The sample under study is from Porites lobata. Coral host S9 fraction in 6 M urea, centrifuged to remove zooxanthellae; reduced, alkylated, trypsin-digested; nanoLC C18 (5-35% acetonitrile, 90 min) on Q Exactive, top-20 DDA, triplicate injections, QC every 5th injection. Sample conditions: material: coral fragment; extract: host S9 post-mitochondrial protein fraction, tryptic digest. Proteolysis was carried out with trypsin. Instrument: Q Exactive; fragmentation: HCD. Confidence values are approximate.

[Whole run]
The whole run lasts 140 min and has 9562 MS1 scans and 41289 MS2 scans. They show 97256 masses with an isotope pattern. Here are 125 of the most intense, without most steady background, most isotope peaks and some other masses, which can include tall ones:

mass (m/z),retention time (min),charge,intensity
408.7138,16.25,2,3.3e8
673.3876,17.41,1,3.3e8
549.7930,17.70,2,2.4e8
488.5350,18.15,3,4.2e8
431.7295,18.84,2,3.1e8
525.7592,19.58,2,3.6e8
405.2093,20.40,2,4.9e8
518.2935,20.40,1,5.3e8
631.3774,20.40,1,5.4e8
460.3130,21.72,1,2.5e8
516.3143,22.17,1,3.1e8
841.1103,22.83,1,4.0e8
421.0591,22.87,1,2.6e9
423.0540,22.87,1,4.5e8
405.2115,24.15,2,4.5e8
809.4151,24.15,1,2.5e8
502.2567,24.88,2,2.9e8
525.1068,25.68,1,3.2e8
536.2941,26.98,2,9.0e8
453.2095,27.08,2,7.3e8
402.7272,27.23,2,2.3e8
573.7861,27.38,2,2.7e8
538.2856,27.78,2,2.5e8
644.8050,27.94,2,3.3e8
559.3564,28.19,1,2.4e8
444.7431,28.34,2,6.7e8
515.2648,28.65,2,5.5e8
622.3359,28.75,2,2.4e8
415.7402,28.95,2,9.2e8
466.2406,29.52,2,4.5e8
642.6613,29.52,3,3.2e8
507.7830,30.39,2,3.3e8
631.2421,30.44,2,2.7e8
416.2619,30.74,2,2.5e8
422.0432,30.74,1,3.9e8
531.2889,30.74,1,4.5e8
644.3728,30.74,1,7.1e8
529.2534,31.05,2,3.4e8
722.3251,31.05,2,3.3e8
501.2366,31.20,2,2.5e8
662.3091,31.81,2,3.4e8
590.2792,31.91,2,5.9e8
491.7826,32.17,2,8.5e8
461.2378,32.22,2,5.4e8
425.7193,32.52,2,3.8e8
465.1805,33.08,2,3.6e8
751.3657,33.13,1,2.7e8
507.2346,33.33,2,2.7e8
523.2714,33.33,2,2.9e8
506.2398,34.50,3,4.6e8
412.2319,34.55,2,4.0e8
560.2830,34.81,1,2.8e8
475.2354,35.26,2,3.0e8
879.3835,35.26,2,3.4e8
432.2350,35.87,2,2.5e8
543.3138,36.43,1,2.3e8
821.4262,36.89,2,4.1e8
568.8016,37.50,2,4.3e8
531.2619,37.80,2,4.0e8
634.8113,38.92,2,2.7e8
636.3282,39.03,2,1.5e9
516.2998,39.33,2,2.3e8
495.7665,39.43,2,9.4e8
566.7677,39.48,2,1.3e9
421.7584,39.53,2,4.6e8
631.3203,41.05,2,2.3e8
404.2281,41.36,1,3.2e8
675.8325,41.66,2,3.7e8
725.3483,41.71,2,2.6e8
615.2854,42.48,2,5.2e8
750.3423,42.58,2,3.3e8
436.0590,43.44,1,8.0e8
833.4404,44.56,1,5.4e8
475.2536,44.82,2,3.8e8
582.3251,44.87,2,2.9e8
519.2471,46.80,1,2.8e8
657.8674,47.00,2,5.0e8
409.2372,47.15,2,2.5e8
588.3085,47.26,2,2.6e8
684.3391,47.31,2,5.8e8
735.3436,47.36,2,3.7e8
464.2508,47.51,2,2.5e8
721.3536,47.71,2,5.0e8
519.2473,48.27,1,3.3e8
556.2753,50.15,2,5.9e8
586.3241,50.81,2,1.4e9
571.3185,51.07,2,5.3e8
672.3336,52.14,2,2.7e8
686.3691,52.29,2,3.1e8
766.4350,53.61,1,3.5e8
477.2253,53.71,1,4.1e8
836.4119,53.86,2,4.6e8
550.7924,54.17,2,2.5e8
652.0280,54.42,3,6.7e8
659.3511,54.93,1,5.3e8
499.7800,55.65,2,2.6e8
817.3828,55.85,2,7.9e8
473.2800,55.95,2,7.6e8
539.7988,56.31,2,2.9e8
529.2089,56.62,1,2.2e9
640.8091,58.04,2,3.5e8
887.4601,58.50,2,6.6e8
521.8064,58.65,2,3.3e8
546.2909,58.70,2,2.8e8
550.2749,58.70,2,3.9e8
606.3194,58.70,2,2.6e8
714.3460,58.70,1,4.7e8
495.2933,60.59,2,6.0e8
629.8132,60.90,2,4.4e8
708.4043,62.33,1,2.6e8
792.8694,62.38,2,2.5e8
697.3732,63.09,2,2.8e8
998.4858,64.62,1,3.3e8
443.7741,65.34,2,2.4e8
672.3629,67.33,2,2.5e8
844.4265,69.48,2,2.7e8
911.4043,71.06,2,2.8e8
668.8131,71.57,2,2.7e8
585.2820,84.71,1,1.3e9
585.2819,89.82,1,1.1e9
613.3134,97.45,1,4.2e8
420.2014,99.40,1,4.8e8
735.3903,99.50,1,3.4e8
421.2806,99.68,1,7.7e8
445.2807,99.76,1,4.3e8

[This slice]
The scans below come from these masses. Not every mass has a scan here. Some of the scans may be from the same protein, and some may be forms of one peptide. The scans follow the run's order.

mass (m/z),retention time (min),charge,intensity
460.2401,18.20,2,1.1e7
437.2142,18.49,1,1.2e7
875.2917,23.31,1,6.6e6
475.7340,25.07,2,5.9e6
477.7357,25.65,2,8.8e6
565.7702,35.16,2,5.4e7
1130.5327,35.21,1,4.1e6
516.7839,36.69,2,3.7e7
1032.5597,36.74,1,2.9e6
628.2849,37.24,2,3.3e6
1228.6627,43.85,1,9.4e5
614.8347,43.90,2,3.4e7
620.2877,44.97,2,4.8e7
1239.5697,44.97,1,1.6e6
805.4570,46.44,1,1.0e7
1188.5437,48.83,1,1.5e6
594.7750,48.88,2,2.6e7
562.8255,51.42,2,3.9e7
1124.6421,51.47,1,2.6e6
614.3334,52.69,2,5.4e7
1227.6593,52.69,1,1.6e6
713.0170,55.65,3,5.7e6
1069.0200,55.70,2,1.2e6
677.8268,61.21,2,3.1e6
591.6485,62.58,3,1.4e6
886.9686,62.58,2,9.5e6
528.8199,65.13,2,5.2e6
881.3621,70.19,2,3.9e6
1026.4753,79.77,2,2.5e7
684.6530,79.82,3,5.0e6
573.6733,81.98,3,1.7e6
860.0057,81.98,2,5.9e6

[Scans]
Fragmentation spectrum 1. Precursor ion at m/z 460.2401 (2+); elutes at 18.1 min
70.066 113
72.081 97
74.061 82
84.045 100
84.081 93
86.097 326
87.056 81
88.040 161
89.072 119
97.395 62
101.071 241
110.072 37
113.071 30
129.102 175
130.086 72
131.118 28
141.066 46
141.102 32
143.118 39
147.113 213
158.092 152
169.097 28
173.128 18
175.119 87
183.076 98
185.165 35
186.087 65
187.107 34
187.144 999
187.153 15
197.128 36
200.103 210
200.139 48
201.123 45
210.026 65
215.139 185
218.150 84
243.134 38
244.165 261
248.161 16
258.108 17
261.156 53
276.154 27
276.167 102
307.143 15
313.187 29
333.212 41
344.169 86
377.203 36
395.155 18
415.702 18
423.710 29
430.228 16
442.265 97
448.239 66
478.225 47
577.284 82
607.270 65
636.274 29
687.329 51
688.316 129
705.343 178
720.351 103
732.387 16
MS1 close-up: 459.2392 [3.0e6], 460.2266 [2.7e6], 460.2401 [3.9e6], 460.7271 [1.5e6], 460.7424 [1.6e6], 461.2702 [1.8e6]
Hits:
#1 TLQEATEK 99%
Annotation: 147.113 is y1 +K; 276.154 is y2 +E; 377.203 is y3 +T; 448.239 is y4 +A; 577.284 is y5 +E; 705.343 is y6 +Q; 215.139 is b2 +TL; 129.102 is y1-H2O; 130.086 is y1-NH3; 430.228 is y4-H2O; 687.329 is y6-H2O; 688.316 is y6-NH3; 344.169 is y6-H2O²⁺; 197.128 is b2-H2O; 74.061 is a1; 187.144 is a2; 258.108 is internal QE; 84.045 is imm. E-H2O; 84.081 is imm. K-NH3; 86.097 is imm. L/I; 101.071 is imm. Q

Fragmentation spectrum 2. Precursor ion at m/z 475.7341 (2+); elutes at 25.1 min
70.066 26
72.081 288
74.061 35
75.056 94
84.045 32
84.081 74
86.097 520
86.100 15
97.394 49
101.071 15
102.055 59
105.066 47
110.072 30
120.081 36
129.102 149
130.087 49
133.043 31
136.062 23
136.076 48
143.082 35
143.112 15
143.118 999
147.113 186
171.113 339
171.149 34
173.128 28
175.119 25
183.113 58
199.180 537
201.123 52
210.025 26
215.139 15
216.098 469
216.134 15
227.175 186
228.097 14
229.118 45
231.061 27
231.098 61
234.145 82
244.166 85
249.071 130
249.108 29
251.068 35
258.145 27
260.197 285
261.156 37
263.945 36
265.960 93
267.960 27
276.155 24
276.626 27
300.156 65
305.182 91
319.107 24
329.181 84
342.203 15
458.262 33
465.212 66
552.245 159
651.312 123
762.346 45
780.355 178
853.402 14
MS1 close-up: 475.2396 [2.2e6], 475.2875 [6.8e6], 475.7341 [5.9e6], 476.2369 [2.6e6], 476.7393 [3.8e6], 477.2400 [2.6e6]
Hits:
#1 GIEVSC[+57.0215]ASK 99%
Annotation: 147.113 is y1 +K; 234.145 is y2 +S; 305.182 is y3 +A; 465.212 is y4 +C[+57.0215]; 552.245 is y5 +S; 276.626 is y5²⁺; 651.312 is y6 +V; 780.355 is y7 +E; 171.113 is b2 +GI; 300.156 is b3 +E; 129.102 is y1-H2O; 130.087 is y1-NH3; 216.134 is y2-H2O; 762.346 is y7-H2O; 143.118 is a2; 201.123 is internal EV-CO; 229.118 is internal EV; 319.107 is internal SC[+57.0215]A; 342.203 is internal IEV; 72.081 is imm. V; 84.045 is imm. E-H2O; 84.081 is imm. K-NH3; 86.097 is imm. L/I; 102.055 is imm. E; 133.043 is imm. C(cam)

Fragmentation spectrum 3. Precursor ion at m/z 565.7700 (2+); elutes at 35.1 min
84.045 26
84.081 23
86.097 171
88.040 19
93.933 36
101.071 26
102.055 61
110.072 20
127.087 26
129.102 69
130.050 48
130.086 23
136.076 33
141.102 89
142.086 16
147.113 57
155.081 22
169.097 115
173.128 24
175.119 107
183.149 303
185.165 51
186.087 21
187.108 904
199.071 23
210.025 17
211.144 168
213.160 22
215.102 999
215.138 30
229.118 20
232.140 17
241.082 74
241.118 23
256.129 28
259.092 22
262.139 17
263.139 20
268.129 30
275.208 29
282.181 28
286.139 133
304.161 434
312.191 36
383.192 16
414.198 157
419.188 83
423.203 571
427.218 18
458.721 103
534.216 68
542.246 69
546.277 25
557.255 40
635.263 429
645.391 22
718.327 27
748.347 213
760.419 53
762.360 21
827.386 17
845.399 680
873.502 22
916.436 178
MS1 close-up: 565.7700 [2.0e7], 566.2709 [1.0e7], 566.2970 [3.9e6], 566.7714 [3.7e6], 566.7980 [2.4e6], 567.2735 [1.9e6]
Hits:
#1 DVAPLTDDER 99%
Annotation: 175.119 is y1 +R; 304.161 is y2 +E; 419.188 is y3 +D; 534.216 is y4 +D; 635.263 is y5 +T; 748.347 is y6 +L; 845.399 is y7 +P; 423.203 is y7²⁺; 916.436 is y8 +A; 458.721 is y8²⁺; 215.102 is b2 +DV; 286.139 is b3 +A; 383.192 is b4 +P; 414.198 is y7-H2O²⁺; 268.129 is b3-H2O; 88.040 is a1; 187.108 is a2; 557.255 is prec-NH3²⁺; 141.102 is internal AP-CO; 169.097 is internal AP; 183.149 is internal PL-CO; 211.144 is internal PL; 215.138 is internal LT; 282.181 is internal APL; 312.191 is internal PLT; 427.218 is internal PLTD; 542.246 is internal PLTDD; 84.045 is imm. E-H2O; 86.097 is imm. L/I; 102.055 is imm. E

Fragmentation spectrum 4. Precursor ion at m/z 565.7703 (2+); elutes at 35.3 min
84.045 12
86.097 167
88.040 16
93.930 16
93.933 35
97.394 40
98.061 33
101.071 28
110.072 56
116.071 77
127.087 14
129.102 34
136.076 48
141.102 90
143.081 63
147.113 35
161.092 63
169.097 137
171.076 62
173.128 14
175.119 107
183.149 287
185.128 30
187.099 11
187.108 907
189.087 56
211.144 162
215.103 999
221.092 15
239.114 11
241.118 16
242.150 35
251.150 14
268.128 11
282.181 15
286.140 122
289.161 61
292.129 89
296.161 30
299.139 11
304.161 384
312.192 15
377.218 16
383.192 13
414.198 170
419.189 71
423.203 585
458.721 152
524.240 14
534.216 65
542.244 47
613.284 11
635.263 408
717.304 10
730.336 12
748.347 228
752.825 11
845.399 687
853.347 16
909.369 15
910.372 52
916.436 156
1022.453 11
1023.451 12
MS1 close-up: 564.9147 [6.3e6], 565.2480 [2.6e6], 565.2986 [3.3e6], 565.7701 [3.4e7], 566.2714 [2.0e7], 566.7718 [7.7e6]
Same precursor as scan 3 and at about the same time. Shared peaks include that scan's y3, y4, y5, y6, y7, y7²⁺, y8 and y8²⁺.
Hits:
#1 DVAPLTDDER 99%
Annotation: 175.119 is y1 +R; 304.161 is y2 +E; 419.189 is y3 +D; 534.216 is y4 +D; 635.263 is y5 +T; 748.347 is y6 +L; 845.399 is y7 +P; 423.203 is y7²⁺; 916.436 is y8 +A; 458.721 is y8²⁺; 215.103 is b2 +DV; 286.140 is b3 +A; 383.192 is b4 +P; 730.336 is y6-H2O; 414.198 is y7-H2O²⁺; 268.128 is b3-H2O; 88.040 is a1; 187.108 is a2; 141.102 is internal AP-CO; 169.097 is internal AP; 183.149 is internal PL-CO; 211.144 is internal PL; 282.181 is internal APL; 312.192 is internal PLT; 542.244 is internal PLTDD; 84.045 is imm. E-H2O; 86.097 is imm. L/I

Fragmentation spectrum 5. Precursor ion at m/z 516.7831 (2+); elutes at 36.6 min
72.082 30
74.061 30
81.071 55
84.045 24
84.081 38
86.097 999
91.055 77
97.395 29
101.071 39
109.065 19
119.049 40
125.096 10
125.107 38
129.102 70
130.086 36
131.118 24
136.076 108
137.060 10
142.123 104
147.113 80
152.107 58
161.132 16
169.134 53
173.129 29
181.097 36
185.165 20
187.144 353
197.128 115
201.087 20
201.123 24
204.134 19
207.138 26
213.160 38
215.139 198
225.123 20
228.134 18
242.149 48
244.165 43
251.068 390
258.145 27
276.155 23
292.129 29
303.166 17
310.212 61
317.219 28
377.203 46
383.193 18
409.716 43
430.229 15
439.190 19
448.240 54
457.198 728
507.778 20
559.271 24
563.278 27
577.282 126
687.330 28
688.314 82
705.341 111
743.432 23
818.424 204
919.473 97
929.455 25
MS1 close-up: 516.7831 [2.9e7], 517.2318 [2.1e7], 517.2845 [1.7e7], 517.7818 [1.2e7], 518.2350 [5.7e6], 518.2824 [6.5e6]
Compared with scan 1, this peptide measures about 113.09 Da heavier. The peaks in common include scan 1's y1, y2, y3, y4, y5 and y6.
Hits:
#1 LTLQEATEK 99%
Annotation: 147.113 is y1 +K; 276.155 is y2 +E; 377.203 is y3 +T; 448.240 is y4 +A; 577.282 is y5 +E; 705.341 is y6 +Q; 818.424 is y7 +L; 409.716 is y7²⁺; 919.473 is y8 +T; 215.139 is b2 +LT; 129.102 is y1-H2O; 130.086 is y1-NH3; 258.145 is y2-H2O; 430.229 is y4-H2O; 559.271 is y5-H2O; 687.330 is y6-H2O; 688.314 is y6-NH3; 197.128 is b2-H2O; 310.212 is b3-H2O; 187.144 is a2; 507.778 is prec-H2O²⁺; 201.087 is internal EA; 242.149 is internal LQ; 74.061 is imm. T; 84.045 is imm. E-H2O; 84.081 is imm. K-NH3; 86.097 is imm. L/I; 101.071 is imm. Q

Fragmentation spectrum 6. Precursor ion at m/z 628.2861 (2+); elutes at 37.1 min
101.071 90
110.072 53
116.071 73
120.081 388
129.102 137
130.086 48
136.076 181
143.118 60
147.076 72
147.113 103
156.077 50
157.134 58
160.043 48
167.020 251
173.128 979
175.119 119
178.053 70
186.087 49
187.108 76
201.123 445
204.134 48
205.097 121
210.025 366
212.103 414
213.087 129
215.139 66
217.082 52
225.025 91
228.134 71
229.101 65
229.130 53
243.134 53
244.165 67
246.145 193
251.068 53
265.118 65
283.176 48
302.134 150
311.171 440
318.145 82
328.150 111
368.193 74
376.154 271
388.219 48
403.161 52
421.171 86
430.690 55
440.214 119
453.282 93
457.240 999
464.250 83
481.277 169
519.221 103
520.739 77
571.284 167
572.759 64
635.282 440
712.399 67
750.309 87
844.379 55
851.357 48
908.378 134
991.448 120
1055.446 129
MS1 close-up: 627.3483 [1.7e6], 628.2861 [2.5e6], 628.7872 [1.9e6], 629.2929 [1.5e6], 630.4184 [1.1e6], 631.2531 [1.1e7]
Hits:
#1 TVFGTDPDM[+15.9949]TR 99%
Annotation: 175.119 is y1 +R; 635.282 is y5; 318.145 is y5²⁺; 750.309 is y6 +D; 851.357 is y7 +T; 908.378 is y8 +G; 1055.446 is y9 +F; 201.123 is b2 +TV; 571.284 is y5-CH4SO; 844.379 is y8-CH4SO; 991.448 is y9-CH4SO; 519.221 is y9-H2O²⁺; 173.128 is a2; 421.171 is internal FGTD; 120.081 is imm. F

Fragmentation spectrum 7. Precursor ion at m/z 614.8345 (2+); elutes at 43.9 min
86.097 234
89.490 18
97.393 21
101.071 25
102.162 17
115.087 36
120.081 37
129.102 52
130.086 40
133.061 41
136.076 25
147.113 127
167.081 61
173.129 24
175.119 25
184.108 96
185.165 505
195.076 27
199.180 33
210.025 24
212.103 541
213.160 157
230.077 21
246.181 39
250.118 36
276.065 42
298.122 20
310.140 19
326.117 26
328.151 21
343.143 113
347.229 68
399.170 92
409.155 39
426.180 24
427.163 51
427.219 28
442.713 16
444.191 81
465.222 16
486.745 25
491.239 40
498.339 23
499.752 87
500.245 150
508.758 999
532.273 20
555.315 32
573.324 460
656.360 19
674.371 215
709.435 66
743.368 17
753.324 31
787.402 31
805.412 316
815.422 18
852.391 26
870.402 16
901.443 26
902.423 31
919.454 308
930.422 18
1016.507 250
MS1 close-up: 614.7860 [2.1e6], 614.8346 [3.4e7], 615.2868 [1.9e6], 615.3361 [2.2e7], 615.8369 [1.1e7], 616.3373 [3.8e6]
Hits:
#1 LVPNMTPETVK 99%
Annotation: 147.113 is y1 +K; 246.181 is y2 +V; 347.229 is y3 +T; 573.324 is y5 +PE; 674.371 is y6 +T; 805.412 is y7 +M; 919.454 is y8 +N; 1016.507 is y9 +P; 508.758 is y9²⁺; 213.160 is b2 +LV; 129.102 is y1-H2O; 130.086 is y1-NH3; 555.315 is y5-H2O; 656.360 is y6-H2O; 787.402 is y7-H2O; 901.443 is y8-H2O; 902.423 is y8-NH3; 499.752 is y9-H2O²⁺; 500.245 is y9-NH3²⁺; 185.165 is a2; 184.108 is internal PN-CO; 212.103 is internal PN; 310.140 is internal TPE-H2O; 328.151 is internal TPE; 343.143 is internal PNM; 427.219 is internal PETV; 444.191 is internal PNMT; 86.097 is imm. L/I

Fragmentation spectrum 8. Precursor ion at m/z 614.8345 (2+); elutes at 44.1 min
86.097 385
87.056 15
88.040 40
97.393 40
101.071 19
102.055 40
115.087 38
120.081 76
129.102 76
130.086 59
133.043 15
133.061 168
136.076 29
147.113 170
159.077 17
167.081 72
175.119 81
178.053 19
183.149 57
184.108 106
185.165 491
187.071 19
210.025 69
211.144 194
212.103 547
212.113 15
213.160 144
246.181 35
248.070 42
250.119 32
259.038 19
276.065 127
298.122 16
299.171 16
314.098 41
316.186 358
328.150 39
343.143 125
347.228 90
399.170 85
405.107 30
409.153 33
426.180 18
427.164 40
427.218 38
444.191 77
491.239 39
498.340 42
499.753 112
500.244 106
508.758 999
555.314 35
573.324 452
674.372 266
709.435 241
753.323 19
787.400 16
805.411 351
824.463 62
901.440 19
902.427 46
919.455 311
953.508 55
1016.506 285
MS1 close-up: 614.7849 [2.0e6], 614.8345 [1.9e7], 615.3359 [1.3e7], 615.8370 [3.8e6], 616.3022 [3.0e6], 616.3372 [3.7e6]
The same precursor as scan 7 and at about the same time. Recurring here: that scan's y2, y3, y5, y6, y7, y8, y9 and y9²⁺.
Hits:
#1 LVPNMTPETVK 99%
Annotation: 147.113 is y1 +K; 246.181 is y2 +V; 347.228 is y3 +T; 573.324 is y5 +PE; 674.372 is y6 +T; 805.411 is y7 +M; 919.455 is y8 +N; 1016.506 is y9 +P; 508.758 is y9²⁺; 213.160 is b2 +LV; 129.102 is y1-H2O; 130.086 is y1-NH3; 555.314 is y5-H2O; 787.400 is y7-H2O; 901.440 is y8-H2O; 902.427 is y8-NH3; 499.753 is y9-H2O²⁺; 500.244 is y9-NH3²⁺; 185.165 is a2; 184.108 is internal PN-CO; 212.103 is internal PN; 328.150 is internal TPE; 343.143 is internal PNM; 427.218 is internal PETV; 444.191 is internal PNMT; 86.097 is imm. L/I; 87.056 is imm. N; 102.055 is imm. E

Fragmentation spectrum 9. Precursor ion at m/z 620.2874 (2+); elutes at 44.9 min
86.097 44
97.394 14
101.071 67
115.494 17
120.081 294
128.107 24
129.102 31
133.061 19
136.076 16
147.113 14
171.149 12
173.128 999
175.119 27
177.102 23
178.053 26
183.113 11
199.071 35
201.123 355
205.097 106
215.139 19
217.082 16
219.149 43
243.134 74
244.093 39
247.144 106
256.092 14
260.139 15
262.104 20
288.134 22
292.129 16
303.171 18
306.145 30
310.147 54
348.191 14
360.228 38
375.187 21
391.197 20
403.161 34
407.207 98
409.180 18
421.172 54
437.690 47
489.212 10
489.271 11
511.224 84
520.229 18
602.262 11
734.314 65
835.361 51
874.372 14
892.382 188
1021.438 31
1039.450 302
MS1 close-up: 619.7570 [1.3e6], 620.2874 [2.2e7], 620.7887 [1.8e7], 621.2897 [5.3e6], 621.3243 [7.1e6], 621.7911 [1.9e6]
Relative to scan 6, this peptide measures about 16.00 Da lighter. The peaks in common include that scan's b2 and y1. Moved by the same mass, divided by the ion's charge: scan 6's y5²⁺ to 310.147, y6 to 734.314, y7 to 835.361, y8 to 892.382, y9 to 1039.450.
Hits:
#1 TVFGTDPDMTR 99%
Annotation: 175.119 is y1 +R; 407.207 is y3 +MT; 310.147 is y5²⁺ +PD; 734.314 is y6 +D; 835.361 is y7 +T; 892.382 is y8 +G; 1039.450 is y9 +F; 520.229 is y9²⁺; 201.123 is b2 +TV; 348.191 is b3 +F; 602.262 is y5-NH3; 409.180 is y7-H2O²⁺; 874.372 is y8-H2O; 437.690 is y8-H2O²⁺; 1021.438 is y9-H2O; 511.224 is y9-H2O²⁺; 183.113 is b2-H2O; 173.128 is a2; 177.102 is internal FG-CO; 199.071 is internal TD-H2O; 205.097 is internal FG; 217.082 is internal TD; 219.149 is internal VF-CO; 247.144 is internal VF; 288.134 is internal FGT-H2O; 306.145 is internal FGT; 421.172 is internal FGTD; 120.081 is imm. F

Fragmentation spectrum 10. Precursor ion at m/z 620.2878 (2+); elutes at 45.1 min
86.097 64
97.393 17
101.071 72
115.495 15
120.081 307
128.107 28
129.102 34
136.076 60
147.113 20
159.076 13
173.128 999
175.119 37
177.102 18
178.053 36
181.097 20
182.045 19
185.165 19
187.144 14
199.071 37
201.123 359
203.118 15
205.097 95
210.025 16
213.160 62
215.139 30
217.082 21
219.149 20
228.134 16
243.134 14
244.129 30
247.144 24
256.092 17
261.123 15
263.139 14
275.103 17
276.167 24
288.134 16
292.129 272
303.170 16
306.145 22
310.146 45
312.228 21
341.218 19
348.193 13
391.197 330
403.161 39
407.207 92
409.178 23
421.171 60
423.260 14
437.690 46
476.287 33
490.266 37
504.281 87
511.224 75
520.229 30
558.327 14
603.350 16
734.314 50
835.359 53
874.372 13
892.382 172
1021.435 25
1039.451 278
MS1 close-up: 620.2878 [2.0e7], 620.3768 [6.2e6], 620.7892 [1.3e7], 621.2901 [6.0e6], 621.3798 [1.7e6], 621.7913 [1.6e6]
Same precursor as scan 9 and at about the same time. Recurring here: that scan's y1, y3, y5²⁺, y6, y7, y8, y9 and y9²⁺.
Hits:
#1 TVFGTDPDMTR 99%
Annotation: 175.119 is y1 +R; 276.167 is y2 +T; 407.207 is y3 +M; 310.146 is y5²⁺ +PD; 734.314 is y6 +D; 835.359 is y7 +T; 892.382 is y8 +G; 1039.451 is y9 +F; 520.229 is y9²⁺; 201.123 is b2 +TV; 348.193 is b3 +F; 409.178 is y7-H2O²⁺; 874.372 is y8-H2O; 437.690 is y8-H2O²⁺; 1021.435 is y9-H2O; 511.224 is y9-H2O²⁺; 173.128 is a2; 159.076 is internal GT; 177.102 is internal FG-CO; 199.071 is internal TD-H2O; 205.097 is internal FG; 217.082 is internal TD; 219.149 is internal VF-CO; 247.144 is internal VF; 288.134 is internal FGT-H2O; 306.145 is internal FGT; 421.171 is internal FGTD; 120.081 is imm. F

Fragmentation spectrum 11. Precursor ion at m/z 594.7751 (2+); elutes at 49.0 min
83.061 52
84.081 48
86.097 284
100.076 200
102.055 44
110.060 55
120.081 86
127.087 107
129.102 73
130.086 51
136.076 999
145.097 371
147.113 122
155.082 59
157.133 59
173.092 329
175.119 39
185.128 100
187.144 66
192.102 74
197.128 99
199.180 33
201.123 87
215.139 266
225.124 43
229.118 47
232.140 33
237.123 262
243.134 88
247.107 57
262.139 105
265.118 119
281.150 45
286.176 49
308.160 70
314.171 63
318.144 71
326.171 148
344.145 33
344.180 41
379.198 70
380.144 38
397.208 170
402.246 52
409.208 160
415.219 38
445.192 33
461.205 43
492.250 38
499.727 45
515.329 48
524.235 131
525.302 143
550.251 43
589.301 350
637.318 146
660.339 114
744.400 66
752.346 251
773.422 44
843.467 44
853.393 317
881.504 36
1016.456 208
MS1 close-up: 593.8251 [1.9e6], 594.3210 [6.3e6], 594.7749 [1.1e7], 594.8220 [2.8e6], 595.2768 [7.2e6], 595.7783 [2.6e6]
Hits:
#1 ATYTDIDFDK 99%
Annotation: 147.113 is y1 +K; 262.139 is y2 +D; 409.208 is y3 +F; 524.235 is y4 +D; 637.318 is y5 +I; 752.346 is y6 +D; 853.393 is y7 +T; 1016.456 is y8 +Y; 173.092 is b2 +AT; 129.102 is y1-H2O; 130.086 is y1-NH3; 499.727 is y8-H2O²⁺; 550.251 is y9-H2O²⁺; 155.082 is b2-H2O; 318.144 is b3-H2O; 145.097 is a2; 308.160 is a3; 201.123 is internal DI-CO; 229.118 is internal DI; 237.123 is internal TY-CO; 247.107 is internal TY-H2O; 265.118 is internal TY; 344.145 is internal DID; 380.144 is internal YTD; 445.192 is internal TDID; 84.081 is imm. K-NH3; 86.097 is imm. L/I; 120.081 is imm. F; 136.076 is imm. Y
Probable co-eluting peptide: EITALAPPTM[+15.9949]K/2 at m/z 594.32, with 243.134 is b2; 344.180 is b3; 415.219 is b4; 492.250 is y4; 589.301 is y5; 660.339 is y6; 773.422 is y7

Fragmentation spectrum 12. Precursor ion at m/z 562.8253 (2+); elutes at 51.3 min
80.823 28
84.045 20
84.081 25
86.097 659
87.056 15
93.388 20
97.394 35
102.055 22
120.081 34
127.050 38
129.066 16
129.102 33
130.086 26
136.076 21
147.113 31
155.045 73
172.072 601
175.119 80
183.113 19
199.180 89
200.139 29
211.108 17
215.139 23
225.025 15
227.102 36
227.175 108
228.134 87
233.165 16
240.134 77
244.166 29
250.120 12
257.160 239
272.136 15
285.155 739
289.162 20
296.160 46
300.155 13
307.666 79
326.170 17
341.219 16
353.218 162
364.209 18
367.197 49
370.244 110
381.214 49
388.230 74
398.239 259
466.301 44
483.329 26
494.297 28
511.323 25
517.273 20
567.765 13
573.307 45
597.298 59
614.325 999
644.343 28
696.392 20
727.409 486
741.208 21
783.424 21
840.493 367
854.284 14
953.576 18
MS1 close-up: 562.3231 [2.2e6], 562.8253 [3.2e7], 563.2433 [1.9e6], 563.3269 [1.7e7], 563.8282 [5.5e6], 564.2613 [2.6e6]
Hits:
#1 GNIIIPEVNR 99%
Annotation: 175.119 is y1 +R; 289.162 is y2 +N; 388.230 is y3 +V; 517.273 is y4 +E; 614.325 is y5 +P; 307.666 is y5²⁺; 727.409 is y6 +I; 364.209 is y6²⁺; 840.493 is y7 +I; 953.576 is y8 +I; 172.072 is b2 +GN; 285.155 is b3 +I; 398.239 is b4 +I; 511.323 is b5 +I; 272.136 is y2-NH3; 597.298 is y5-NH3; 155.045 is b2-NH3; 381.214 is b4-NH3; 494.297 is b5-NH3; 257.160 is a3; 370.244 is a4; 483.329 is a5; 199.180 is internal II-CO; 200.139 is internal NI-CO; 227.102 is internal PE; 227.175 is internal II; 228.134 is internal NI; 326.170 is internal PEV; 341.219 is internal NII; 84.045 is imm. E-H2O; 86.097 is imm. L/I; 87.056 is imm. N; 102.055 is imm. E

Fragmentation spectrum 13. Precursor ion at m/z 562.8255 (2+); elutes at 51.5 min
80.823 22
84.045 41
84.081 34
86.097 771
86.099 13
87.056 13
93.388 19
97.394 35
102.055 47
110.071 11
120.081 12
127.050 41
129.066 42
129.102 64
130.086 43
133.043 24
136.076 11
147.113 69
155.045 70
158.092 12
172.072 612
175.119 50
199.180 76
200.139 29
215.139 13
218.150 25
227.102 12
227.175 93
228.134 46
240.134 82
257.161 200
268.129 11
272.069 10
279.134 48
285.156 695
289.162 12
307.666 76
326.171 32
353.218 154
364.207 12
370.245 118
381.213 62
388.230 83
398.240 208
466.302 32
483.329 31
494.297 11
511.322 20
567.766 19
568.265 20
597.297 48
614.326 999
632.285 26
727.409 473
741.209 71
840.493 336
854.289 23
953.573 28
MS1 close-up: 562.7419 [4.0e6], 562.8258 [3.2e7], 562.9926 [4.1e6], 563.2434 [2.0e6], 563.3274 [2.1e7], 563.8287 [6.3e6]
Same precursor as scan 12 and at about the same time. The peaks in common include that scan's y2, y3, y5, y5²⁺, y6, y6²⁺, y7 and y8.
Hits:
#1 GNIIIPEVNR 99%
Annotation: 175.119 is y1 +R; 289.162 is y2 +N; 388.230 is y3 +V; 614.326 is y5 +PE; 307.666 is y5²⁺; 727.409 is y6 +I; 364.207 is y6²⁺; 840.493 is y7 +I; 953.573 is y8 +I; 172.072 is b2 +GN; 285.156 is b3 +I; 398.240 is b4 +I; 511.322 is b5 +I; 158.092 is y1-NH3; 597.297 is y5-NH3; 155.045 is b2-NH3; 268.129 is b3-NH3; 381.213 is b4-NH3; 494.297 is b5-NH3; 257.161 is a3; 370.245 is a4; 483.329 is a5; 199.180 is internal II-CO; 200.139 is internal NI-CO; 227.102 is internal PE; 227.175 is internal II; 228.134 is internal NI; 326.171 is internal PEV; 84.045 is imm. E-H2O; 86.097 is imm. L/I; 87.056 is imm. N; 102.055 is imm. E

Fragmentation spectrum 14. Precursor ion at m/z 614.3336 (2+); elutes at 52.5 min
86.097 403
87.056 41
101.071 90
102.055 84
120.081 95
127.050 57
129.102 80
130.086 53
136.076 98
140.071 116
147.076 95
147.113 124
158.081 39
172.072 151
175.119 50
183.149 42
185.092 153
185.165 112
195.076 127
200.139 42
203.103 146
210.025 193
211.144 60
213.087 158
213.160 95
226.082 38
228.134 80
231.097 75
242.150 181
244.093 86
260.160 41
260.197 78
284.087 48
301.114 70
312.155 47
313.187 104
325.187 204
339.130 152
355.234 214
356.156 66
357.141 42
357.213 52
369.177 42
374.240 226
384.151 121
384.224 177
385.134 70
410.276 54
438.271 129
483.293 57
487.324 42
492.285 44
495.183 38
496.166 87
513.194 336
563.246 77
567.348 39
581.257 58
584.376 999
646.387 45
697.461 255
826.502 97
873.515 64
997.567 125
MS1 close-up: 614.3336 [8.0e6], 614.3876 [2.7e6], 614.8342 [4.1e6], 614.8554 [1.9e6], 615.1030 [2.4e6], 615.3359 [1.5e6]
Hits:
#1 ETGNELPINLK 99%
Annotation: 147.113 is y1 +K; 260.197 is y2 +L; 374.240 is y3 +N; 487.324 is y4 +I; 584.376 is y5 +P; 697.461 is y6 +L; 826.502 is y7 +E; 997.567 is y9 +GN; 231.097 is b2 +ET; 129.102 is y1-H2O; 130.086 is y1-NH3; 357.213 is y3-NH3; 567.348 is y5-NH3; 213.087 is b2-H2O; 384.151 is b4-H2O; 385.134 is b4-NH3; 513.194 is b5-H2O; 102.055 is a1; 203.103 is a2; 172.072 is internal GN; 183.149 is internal LP-CO; 200.139 is internal IN-CO; 211.144 is internal LP; 226.082 is internal NE-H2O; 228.134 is internal IN; 244.093 is internal NE; 301.114 is internal GNE; 325.187 is internal PIN; 438.271 is internal LPIN; 86.097 is imm. L/I; 87.056 is imm. N

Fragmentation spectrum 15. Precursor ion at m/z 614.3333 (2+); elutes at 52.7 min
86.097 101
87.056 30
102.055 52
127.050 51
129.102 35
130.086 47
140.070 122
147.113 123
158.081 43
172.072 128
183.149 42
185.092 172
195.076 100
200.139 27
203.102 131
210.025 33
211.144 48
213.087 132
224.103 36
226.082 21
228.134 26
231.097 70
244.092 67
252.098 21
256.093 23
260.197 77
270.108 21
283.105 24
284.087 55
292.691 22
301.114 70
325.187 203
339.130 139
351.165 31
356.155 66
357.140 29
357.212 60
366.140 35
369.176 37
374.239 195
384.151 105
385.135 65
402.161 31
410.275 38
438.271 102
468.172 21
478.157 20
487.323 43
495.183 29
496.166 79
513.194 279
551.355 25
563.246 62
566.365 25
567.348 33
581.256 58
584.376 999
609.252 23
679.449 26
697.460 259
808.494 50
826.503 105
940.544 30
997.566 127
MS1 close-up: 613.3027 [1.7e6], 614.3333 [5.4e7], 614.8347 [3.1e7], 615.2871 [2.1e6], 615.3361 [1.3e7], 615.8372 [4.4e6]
Same precursor as scan 14 and at about the same time. The peaks in common include scan 14's y1, y2, y3, y4, y5, y6, y7 and y9.
Hits:
#1 ETGNELPINLK 99%
Annotation: 147.113 is y1 +K; 260.197 is y2 +L; 374.239 is y3 +N; 487.323 is y4 +I; 584.376 is y5 +P; 292.691 is y5²⁺; 697.460 is y6 +L; 826.503 is y7 +E; 940.544 is y8 +N; 997.566 is y9 +G; 231.097 is b2 +ET; 402.161 is b4 +GN; 129.102 is y1-H2O; 130.086 is y1-NH3; 357.212 is y3-NH3; 567.348 is y5-NH3; 808.494 is y7-H2O; 213.087 is b2-H2O; 270.108 is b3-H2O; 384.151 is b4-H2O; 385.135 is b4-NH3; 513.194 is b5-H2O; 102.055 is a1; 203.102 is a2; 172.072 is internal GN; 183.149 is internal LP-CO; 200.139 is internal IN-CO; 211.144 is internal LP; 226.082 is internal NE-H2O; 228.134 is internal IN; 244.092 is internal NE; 283.105 is internal GNE-H2O; 301.114 is internal GNE; 325.187 is internal PIN; 438.271 is internal LPIN; 86.097 is imm. L/I; 87.056 is imm. N

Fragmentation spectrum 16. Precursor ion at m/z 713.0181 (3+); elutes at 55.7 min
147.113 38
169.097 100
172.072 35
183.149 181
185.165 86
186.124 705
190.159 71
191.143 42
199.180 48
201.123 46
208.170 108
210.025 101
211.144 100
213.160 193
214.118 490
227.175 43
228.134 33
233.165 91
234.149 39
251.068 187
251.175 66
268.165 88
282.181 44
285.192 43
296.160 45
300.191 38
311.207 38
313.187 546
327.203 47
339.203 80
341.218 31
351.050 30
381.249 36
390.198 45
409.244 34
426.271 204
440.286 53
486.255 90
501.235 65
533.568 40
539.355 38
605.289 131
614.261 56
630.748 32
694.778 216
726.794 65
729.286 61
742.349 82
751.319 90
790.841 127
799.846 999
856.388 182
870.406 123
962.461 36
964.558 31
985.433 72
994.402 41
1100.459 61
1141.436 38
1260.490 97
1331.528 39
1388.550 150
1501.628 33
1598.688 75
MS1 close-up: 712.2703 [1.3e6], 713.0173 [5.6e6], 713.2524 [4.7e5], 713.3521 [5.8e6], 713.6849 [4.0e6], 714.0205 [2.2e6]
Hits:
#1 NVVLLPLGAC[+57.0215]DDGAHSQNEK 99%
Annotation: 147.113 is y1 +K; 390.198 is y3 +NE; 605.289 is y5 +SQ; 742.349 is y6 +H; 870.406 is y8 +GA; 985.433 is y9 +D; 1100.459 is y10 +D; 1260.490 is y11 +C[+57.0215]; 630.748 is y11²⁺; 1331.528 is y12 +A; 1388.550 is y13 +G; 694.778 is y13²⁺; 1501.628 is y14 +L; 751.319 is y14²⁺; 1598.688 is y15 +P; 799.846 is y15²⁺; 856.388 is y16²⁺ +L; 962.461 is y18²⁺ +VL; 214.118 is b2 +NV; 313.187 is b3 +V; 426.271 is b4 +L; 539.355 is b5 +L; 501.235 is y4-NH3; 790.841 is y15-H2O²⁺; 296.160 is b3-NH3; 409.244 is b4-NH3; 186.124 is a2; 285.192 is a3; 183.149 is internal LP-CO; 185.165 is internal VL-CO; 199.180 is internal LL-CO; 211.144 is internal LP; 213.160 is internal VL; 227.175 is internal LL; 268.165 is internal PLG; 339.203 is internal PLGA; 381.249 is internal LPLG; 614.261 is internal PLGAC[+57.0215]D

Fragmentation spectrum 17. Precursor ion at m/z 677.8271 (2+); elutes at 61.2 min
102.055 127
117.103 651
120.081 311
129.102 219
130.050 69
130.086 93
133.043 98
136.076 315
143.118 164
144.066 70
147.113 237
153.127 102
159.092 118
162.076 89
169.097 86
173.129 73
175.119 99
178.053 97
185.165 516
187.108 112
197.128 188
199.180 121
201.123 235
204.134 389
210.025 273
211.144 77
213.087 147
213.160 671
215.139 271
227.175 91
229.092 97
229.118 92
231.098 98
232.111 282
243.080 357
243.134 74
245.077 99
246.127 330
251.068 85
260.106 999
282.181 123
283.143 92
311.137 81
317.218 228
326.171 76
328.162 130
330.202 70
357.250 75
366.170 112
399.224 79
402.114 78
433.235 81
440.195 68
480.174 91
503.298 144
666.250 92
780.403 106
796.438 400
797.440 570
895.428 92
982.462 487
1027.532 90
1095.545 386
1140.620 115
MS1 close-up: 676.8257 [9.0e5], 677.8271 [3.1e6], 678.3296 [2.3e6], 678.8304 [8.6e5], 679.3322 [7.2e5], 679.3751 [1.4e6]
Hits:
#1 VC[+57.0215]ISDNYWLGK 99%
Annotation: 147.113 is y1 +K; 204.134 is y2 +G; 317.218 is y3 +L; 503.298 is y4 +W; 780.403 is y6 +NY; 895.428 is y7 +D; 982.462 is y8 +S; 1095.545 is y9 +I; 260.106 is b2 +VC[+57.0215]; 129.102 is y1-H2O; 130.086 is y1-NH3; 187.108 is y2-NH3; 232.111 is a2; 480.174 is internal SDNY; 133.043 is imm. C(cam); 136.076 is imm. Y; 159.092 is imm. W

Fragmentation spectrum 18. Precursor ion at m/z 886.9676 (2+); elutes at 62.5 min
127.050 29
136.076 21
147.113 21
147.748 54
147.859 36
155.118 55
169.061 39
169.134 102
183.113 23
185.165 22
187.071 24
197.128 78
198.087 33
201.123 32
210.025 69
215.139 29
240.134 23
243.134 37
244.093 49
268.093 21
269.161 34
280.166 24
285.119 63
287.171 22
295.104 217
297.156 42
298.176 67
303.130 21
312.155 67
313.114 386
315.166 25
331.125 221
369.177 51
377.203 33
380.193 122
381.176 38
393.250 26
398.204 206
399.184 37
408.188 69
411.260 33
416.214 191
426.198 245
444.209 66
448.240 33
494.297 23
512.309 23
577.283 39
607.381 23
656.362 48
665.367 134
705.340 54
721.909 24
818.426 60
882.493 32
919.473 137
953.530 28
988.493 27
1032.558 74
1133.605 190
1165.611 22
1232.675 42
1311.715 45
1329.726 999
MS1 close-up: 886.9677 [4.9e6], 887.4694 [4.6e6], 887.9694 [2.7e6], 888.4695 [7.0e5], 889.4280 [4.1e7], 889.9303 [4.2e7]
Compared with scan 5, this peptide measures about 740.37 Da heavier. The peaks in common include that scan's y1, y3, y4, y5, y6, y7 and y8.
Hits:
#1 EGGSIPVTLTLQEATEK 99%
Annotation: 147.113 is y1 +K; 377.203 is y3 +TE; 448.240 is y4 +A; 577.283 is y5 +E; 705.340 is y6 +Q; 818.426 is y7 +L; 919.473 is y8 +T; 1032.558 is y9 +L; 1133.605 is y10 +T; 1232.675 is y11 +V; 1329.726 is y12 +P; 665.367 is y12²⁺; 721.909 is y13²⁺ +I; 187.071 is b2 +EG; 244.093 is b3 +G; 331.125 is b4 +S; 444.209 is b5 +I; 1311.715 is y12-H2O; 656.362 is y12-H2O²⁺; 169.061 is b2-H2O; 313.114 is b4-H2O; 426.198 is b5-H2O; 303.130 is a4; 416.214 is a5; 169.134 is internal PV-CO; 183.113 is internal SI-H2O; 197.128 is internal PV; 201.123 is internal SI; 215.139 is internal TL; 280.166 is internal SIP-H2O; 298.176 is internal SIP; 315.166 is internal GGSI; 411.260 is internal IPVT; 512.309 is internal PVTLT

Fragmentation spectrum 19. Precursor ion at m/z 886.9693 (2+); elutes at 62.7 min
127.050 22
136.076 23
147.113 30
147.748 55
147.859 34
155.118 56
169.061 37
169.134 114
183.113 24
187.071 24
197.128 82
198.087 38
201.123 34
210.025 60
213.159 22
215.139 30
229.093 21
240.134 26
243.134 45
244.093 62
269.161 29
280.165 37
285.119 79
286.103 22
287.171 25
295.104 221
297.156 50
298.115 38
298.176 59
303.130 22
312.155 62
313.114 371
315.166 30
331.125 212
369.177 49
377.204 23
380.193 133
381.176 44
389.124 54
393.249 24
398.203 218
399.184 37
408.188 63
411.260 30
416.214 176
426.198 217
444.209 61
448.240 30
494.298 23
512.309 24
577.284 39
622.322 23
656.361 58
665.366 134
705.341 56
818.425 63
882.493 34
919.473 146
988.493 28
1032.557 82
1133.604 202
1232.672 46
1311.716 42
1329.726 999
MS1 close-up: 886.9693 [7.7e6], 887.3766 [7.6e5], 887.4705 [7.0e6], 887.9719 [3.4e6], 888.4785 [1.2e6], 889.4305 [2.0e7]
Same precursor as scan 18 and at about the same time. Recurring here: that scan's y6, y7, y8, y9, y10, y11, y12 and y12²⁺.
Hits:
#1 EGGSIPVTLTLQEATEK 99%
Annotation: 147.113 is y1 +K; 377.204 is y3 +TE; 448.240 is y4 +A; 577.284 is y5 +E; 705.341 is y6 +Q; 818.425 is y7 +L; 919.473 is y8 +T; 1032.557 is y9 +L; 1133.604 is y10 +T; 1232.672 is y11 +V; 1329.726 is y12 +P; 665.366 is y12²⁺; 187.071 is b2 +EG; 244.093 is b3 +G; 331.125 is b4 +S; 444.209 is b5 +I; 1311.716 is y12-H2O; 656.361 is y12-H2O²⁺; 169.061 is b2-H2O; 313.114 is b4-H2O; 426.198 is b5-H2O; 622.322 is b7-H2O; 303.130 is a4; 416.214 is a5; 169.134 is internal PV-CO; 183.113 is internal SI-H2O; 197.128 is internal PV; 201.123 is internal SI; 215.139 is internal TL; 280.165 is internal SIP-H2O; 298.176 is internal SIP; 315.166 is internal GGSI; 411.260 is internal IPVT; 512.309 is internal PVTLT

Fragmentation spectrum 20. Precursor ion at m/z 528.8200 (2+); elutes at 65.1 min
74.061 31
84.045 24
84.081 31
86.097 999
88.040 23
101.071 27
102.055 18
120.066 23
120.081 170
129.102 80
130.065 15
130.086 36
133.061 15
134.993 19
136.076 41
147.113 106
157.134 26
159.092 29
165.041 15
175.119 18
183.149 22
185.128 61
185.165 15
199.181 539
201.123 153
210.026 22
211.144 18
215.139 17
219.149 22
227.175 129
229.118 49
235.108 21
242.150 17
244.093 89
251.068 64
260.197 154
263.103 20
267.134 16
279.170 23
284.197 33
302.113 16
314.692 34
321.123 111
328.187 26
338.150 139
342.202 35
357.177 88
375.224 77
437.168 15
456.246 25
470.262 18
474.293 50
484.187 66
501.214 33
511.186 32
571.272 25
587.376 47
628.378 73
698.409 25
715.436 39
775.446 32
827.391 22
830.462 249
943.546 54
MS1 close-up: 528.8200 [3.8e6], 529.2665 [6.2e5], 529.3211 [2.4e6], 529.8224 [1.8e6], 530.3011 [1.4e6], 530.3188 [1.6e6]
Hits:
#1 LLDQLVDLK 99%
Annotation: 147.113 is y1 +K; 260.197 is y2 +L; 375.224 is y3 +D; 474.293 is y4 +V; 587.376 is y5 +L; 715.436 is y6 +Q; 830.462 is y7 +D; 943.546 is y8 +L; 227.175 is b2 +LL; 342.202 is b3 +D; 470.262 is b4 +Q; 129.102 is y1-H2O; 130.086 is y1-NH3; 698.409 is y6-NH3; 199.181 is a2; 201.123 is internal LD-CO; 229.118 is internal LD; 242.150 is internal QL; 244.093 is internal DQ; 328.187 is internal LVD; 357.177 is internal LDQ; 456.246 is internal DQLV; 84.045 is imm. Q-NH3; 84.081 is imm. K-NH3; 86.097 is imm. L/I; 88.040 is imm. D; 101.071 is imm. Q

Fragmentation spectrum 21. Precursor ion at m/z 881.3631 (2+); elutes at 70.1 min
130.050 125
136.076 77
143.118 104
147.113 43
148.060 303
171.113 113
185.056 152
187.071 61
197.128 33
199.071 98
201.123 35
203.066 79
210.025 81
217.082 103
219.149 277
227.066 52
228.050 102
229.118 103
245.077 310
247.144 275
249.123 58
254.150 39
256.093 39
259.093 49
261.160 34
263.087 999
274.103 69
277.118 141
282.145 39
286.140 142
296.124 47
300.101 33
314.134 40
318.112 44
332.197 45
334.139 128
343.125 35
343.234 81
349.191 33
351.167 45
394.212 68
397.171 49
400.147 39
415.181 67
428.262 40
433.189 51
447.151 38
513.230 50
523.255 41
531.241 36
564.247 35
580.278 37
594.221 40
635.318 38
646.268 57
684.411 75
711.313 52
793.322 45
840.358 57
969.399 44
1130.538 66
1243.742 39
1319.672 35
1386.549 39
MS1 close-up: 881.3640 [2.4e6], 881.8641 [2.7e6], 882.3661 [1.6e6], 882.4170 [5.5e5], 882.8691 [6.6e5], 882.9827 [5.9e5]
Hits:
#1 FVFEGMEESGSEGLDE 99%
Annotation: 148.060 is y1 +E; 263.087 is y2 +D; 433.189 is y4 +GL; 793.322 is y8; 247.144 is b2 +FV; 394.212 is b3 +F; 523.255 is b4 +E; 580.278 is b5 +G; 711.313 is b6 +M; 840.358 is b7 +E; 969.399 is b8 +E; 1386.549 is b13; 130.050 is y1-H2O; 245.077 is y2-H2O; 415.181 is y4-H2O; 219.149 is a2; 143.118 is internal GL-CO; 171.113 is internal GL; 187.071 is internal EG; 199.071 is internal ES-H2O; 201.123 is internal LD-CO; 217.082 is internal ES; 229.118 is internal LD; 249.123 is internal FE-CO; 256.093 is internal ESG-H2O; 259.093 is internal EE; 274.103 is internal ESG; 277.118 is internal FE; 286.140 is internal GLD; 300.101 is internal EGM-H2O; 318.112 is internal EGM; 334.139 is internal FEG; 447.151 is internal EGME

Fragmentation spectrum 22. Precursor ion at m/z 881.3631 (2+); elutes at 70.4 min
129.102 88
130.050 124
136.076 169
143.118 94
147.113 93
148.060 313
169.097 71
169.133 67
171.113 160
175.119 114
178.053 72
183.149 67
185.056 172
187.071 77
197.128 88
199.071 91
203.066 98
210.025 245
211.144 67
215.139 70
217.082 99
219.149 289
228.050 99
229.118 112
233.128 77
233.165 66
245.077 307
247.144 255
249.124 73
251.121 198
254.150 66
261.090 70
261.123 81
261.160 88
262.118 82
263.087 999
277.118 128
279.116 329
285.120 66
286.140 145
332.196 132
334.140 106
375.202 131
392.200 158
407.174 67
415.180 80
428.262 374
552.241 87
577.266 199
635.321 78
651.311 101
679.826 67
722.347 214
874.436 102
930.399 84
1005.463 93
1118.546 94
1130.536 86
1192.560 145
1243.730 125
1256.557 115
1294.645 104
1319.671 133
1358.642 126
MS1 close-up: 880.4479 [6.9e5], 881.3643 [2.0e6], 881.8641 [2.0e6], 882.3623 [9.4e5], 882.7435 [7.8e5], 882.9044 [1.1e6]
The same precursor as scan 21 and at about the same time. Shared peaks include that scan's b2, y1 and y2.
Hits:
#1 FVFEGMEESGSEGLDE 60%
Annotation: 148.060 is y1 +E; 263.087 is y2 +D; 247.144 is b2 +FV; 130.050 is y1-H2O; 245.077 is y2-H2O; 415.180 is y4-H2O; 219.149 is a2; 286.140 is internal GLD; 334.140 is internal FEG

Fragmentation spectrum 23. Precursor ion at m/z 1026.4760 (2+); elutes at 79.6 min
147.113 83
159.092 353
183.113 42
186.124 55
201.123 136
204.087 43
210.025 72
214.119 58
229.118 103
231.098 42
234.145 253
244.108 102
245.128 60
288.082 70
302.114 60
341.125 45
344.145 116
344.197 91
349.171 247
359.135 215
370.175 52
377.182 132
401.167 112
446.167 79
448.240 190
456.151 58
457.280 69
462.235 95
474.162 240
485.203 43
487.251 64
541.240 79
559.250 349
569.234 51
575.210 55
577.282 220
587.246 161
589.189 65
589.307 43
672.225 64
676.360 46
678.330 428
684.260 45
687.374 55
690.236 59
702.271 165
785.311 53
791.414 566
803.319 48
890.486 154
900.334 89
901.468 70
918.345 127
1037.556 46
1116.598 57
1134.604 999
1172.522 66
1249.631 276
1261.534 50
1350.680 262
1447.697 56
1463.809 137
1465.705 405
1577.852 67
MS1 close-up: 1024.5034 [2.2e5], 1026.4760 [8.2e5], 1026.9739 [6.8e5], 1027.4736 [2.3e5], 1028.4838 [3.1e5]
Hits:
#1 LDDGWDTDPFVLTEVDSK 99%
Annotation: 147.113 is y1 +K; 234.145 is y2 +S; 349.171 is y3 +D; 448.240 is y4 +V; 577.282 is y5 +E; 678.330 is y6 +T; 791.414 is y7 +L; 890.486 is y8 +V; 1037.556 is y9 +F; 1134.604 is y10 +P; 1249.631 is y11 +D; 1350.680 is y12 +T; 1465.705 is y13 +D; 229.118 is b2 +LD; 344.145 is b3 +D; 401.167 is b4 +G; 587.246 is b5 +W; 702.271 is b6 +D; 803.319 is b7 +T; 918.345 is b8 +D; 1261.534 is b11 +PFV; 1116.598 is y10-H2O; 1447.697 is y13-H2O; 569.234 is b5-H2O; 684.260 is b6-H2O; 785.311 is b7-H2O; 900.334 is b8-H2O; 201.123 is a2; 559.250 is a5; 231.098 is internal TE; 244.108 is internal GW; 245.128 is internal PF; 288.082 is internal DDG; 302.114 is internal WD; 344.197 is internal PFV; 359.135 is internal DGW; 457.280 is internal PFVL; 474.162 is internal DDGW; 687.374 is internal PFVLTE; 159.092 is imm. W

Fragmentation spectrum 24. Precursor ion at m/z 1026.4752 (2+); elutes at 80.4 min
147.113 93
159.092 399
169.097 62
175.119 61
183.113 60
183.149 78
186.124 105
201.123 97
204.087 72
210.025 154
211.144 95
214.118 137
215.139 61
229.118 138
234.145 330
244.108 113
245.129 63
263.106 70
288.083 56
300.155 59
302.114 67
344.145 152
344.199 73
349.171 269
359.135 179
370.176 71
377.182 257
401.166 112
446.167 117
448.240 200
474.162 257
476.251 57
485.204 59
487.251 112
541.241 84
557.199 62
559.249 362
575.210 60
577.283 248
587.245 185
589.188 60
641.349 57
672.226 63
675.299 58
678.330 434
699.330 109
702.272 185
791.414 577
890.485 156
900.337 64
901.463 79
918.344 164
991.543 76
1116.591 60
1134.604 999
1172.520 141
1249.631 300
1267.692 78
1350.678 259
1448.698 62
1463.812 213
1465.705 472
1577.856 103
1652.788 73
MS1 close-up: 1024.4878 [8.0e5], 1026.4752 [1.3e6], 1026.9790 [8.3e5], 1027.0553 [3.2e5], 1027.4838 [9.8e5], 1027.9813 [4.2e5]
The same precursor as scan 23. Shared peaks include scan 23's y5, y6, y7, y8, y10, y11, y12 and y13.
Hits:
#1 LDDGWDTDPFVLTEVDSK 99%
Annotation: 147.113 is y1 +K; 234.145 is y2 +S; 349.171 is y3 +D; 448.240 is y4 +V; 577.283 is y5 +E; 678.330 is y6 +T; 791.414 is y7 +L; 890.485 is y8 +V; 1134.604 is y10 +PF; 1249.631 is y11 +D; 1350.678 is y12 +T; 1465.705 is y13 +D; 229.118 is b2 +LD; 344.145 is b3 +D; 401.166 is b4 +G; 587.245 is b5 +W; 702.272 is b6 +D; 918.344 is b8 +TD; 1116.591 is y10-H2O; 900.337 is b8-H2O; 201.123 is a2; 559.249 is a5; 215.139 is internal LT; 244.108 is internal GW; 245.129 is internal PF; 288.083 is internal DDG; 302.114 is internal WD; 344.199 is internal PFV; 359.135 is internal DGW; 474.162 is internal DDGW; 159.092 is imm. W

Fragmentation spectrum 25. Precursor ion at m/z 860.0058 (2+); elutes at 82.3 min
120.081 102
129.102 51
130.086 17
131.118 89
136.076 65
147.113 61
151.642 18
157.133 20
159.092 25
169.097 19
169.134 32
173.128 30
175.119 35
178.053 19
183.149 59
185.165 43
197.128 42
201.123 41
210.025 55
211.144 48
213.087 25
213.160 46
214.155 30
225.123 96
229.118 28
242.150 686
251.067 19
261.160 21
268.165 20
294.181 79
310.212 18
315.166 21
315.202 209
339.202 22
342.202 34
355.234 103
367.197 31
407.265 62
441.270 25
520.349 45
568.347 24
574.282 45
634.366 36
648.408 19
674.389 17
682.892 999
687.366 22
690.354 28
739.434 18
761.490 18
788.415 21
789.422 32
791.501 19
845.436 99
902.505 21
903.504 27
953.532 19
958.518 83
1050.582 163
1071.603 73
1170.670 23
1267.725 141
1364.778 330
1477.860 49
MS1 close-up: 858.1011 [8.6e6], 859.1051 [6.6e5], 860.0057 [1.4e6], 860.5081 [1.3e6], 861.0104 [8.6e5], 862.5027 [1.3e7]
Hits:
#1 LQLPPVLLGTLGSDPAK 99%
Annotation: 147.113 is y1 +K; 315.202 is y3 +PA; 574.282 is y6 +GSD; 687.366 is y7 +L; 788.415 is y8 +T; 845.436 is y9 +G; 958.518 is y10 +L; 1071.603 is y11 +L; 1170.670 is y12 +V; 1267.725 is y13 +P; 634.366 is y13²⁺; 1364.778 is y14 +P; 682.892 is y14²⁺; 1477.860 is y15 +L; 739.434 is y15²⁺; 242.150 is b2 +LQ; 355.234 is b3 +L; 648.408 is b6 +PPV; 761.490 is b7 +L; 129.102 is y1-H2O; 130.086 is y1-NH3; 201.123 is y2-NH3; 225.123 is b2-NH3; 214.155 is a2; 169.097 is internal PA; 169.134 is internal PV-CO; 183.149 is internal LP-CO; 185.165 is internal VL-CO; 197.128 is internal PV; 211.144 is internal LP; 213.087 is internal DP; 213.160 is internal VL; 294.181 is internal PPV; 310.212 is internal PVL; 339.202 is internal QLP; 407.265 is internal LPPV; 520.349 is internal PPVLL

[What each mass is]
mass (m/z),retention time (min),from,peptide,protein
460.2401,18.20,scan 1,TLQEATEK,Peptidase M20 dimerisation domain-containing protein (A0ABN8Q3K1)
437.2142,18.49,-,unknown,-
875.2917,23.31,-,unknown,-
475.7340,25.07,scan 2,GIEVSC[+57.0215]ASK,Peptidase M20 dimerisation domain-containing protein (A0ABN8Q3K1)
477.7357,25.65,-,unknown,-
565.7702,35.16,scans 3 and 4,DVAPLTDDER,Peptidase M20 dimerisation domain-containing protein (A0ABN8Q3K1)
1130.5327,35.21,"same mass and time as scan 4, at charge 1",DVAPLTDDER,Peptidase M20 dimerisation domain-containing protein (A0ABN8Q3K1)
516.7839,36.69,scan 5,LTLQEATEK,Peptidase M20 dimerisation domain-containing protein (A0ABN8Q3K1)
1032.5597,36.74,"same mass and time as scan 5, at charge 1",LTLQEATEK,Peptidase M20 dimerisation domain-containing protein (A0ABN8Q3K1)
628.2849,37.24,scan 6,TVFGTDPDM[+15.9949]TR,Peptidase M20 dimerisation domain-containing protein (A0ABN8Q3K1)
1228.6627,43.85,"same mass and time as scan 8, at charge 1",LVPNMTPETVK,Peptidase M20 dimerisation domain-containing protein (A0ABN8Q3K1)
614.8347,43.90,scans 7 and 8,LVPNMTPETVK,Peptidase M20 dimerisation domain-containing protein (A0ABN8Q3K1)
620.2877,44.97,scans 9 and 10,TVFGTDPDMTR,Peptidase M20 dimerisation domain-containing protein (A0ABN8Q3K1)
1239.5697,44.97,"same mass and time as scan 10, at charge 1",TVFGTDPDMTR,Peptidase M20 dimerisation domain-containing protein (A0ABN8Q3K1)
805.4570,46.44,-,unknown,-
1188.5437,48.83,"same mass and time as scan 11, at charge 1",ATYTDIDFDK,Peptidase M20 dimerisation domain-containing protein (A0ABN8Q3K1)
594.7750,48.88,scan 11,ATYTDIDFDK,Peptidase M20 dimerisation domain-containing protein (A0ABN8Q3K1)
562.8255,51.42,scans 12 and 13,GNIIIPEVNR,Peptidase M20 dimerisation domain-containing protein (A0ABN8Q3K1)
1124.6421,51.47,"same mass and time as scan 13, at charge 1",GNIIIPEVNR,Peptidase M20 dimerisation domain-containing protein (A0ABN8Q3K1)
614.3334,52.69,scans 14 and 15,ETGNELPINLK,Peptidase M20 dimerisation domain-containing protein (A0ABN8Q3K1)
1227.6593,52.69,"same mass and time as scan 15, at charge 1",ETGNELPINLK,Peptidase M20 dimerisation domain-containing protein (A0ABN8Q3K1)
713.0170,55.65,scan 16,NVVLLPLGAC[+57.0215]DDGAHSQNEK,Peptidase M20 dimerisation domain-containing protein (A0ABN8Q3K1)
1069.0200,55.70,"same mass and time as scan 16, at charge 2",NVVLLPLGAC[+57.0215]DDGAHSQNEK,Peptidase M20 dimerisation domain-containing protein (A0ABN8Q3K1)
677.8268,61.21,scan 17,VC[+57.0215]ISDNYWLGK,Peptidase M20 dimerisation domain-containing protein (A0ABN8Q3K1)
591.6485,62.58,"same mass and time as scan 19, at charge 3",EGGSIPVTLTLQEATEK,Peptidase M20 dimerisation domain-containing protein (A0ABN8Q3K1)
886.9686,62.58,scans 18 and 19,EGGSIPVTLTLQEATEK,Peptidase M20 dimerisation domain-containing protein (A0ABN8Q3K1)
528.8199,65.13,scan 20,LLDQLVDLK,Peptidase M20 dimerisation domain-containing protein (A0ABN8Q3K1)
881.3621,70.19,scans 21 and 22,FVFEGMEESGSEGLDE,Peptidase M20 dimerisation domain-containing protein (A0ABN8Q3K1)
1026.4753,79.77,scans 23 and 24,LDDGWDTDPFVLTEVDSK,Peptidase M20 dimerisation domain-containing protein (A0ABN8Q3K1)
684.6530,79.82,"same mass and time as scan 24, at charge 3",LDDGWDTDPFVLTEVDSK,Peptidase M20 dimerisation domain-containing protein (A0ABN8Q3K1)
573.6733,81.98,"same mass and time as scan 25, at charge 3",LQLPPVLLGTLGSDPAK,Peptidase M20 dimerisation domain-containing protein (A0ABN8Q3K1)
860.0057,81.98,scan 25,LQLPPVLLGTLGSDPAK,Peptidase M20 dimerisation domain-containing protein (A0ABN8Q3K1)

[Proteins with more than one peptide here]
- Scans 1, 2, 3, 4, 5, 6, 7, 8, 9, 10, 11, 12, 13, 14, 15, 16, 17, 18, 19, 20, 21, 23, 24 and 25: 16 peptides of Peptidase M20 dimerisation domain-containing protein (PLOB_00001864, A0ABN8Q3K1). These scans cover residues 60-76, 92-109, 134-160, 176-186, 202-210, 231-269, 329-339 and 388-435 of its 459 residues. Scan 22 may belong here too.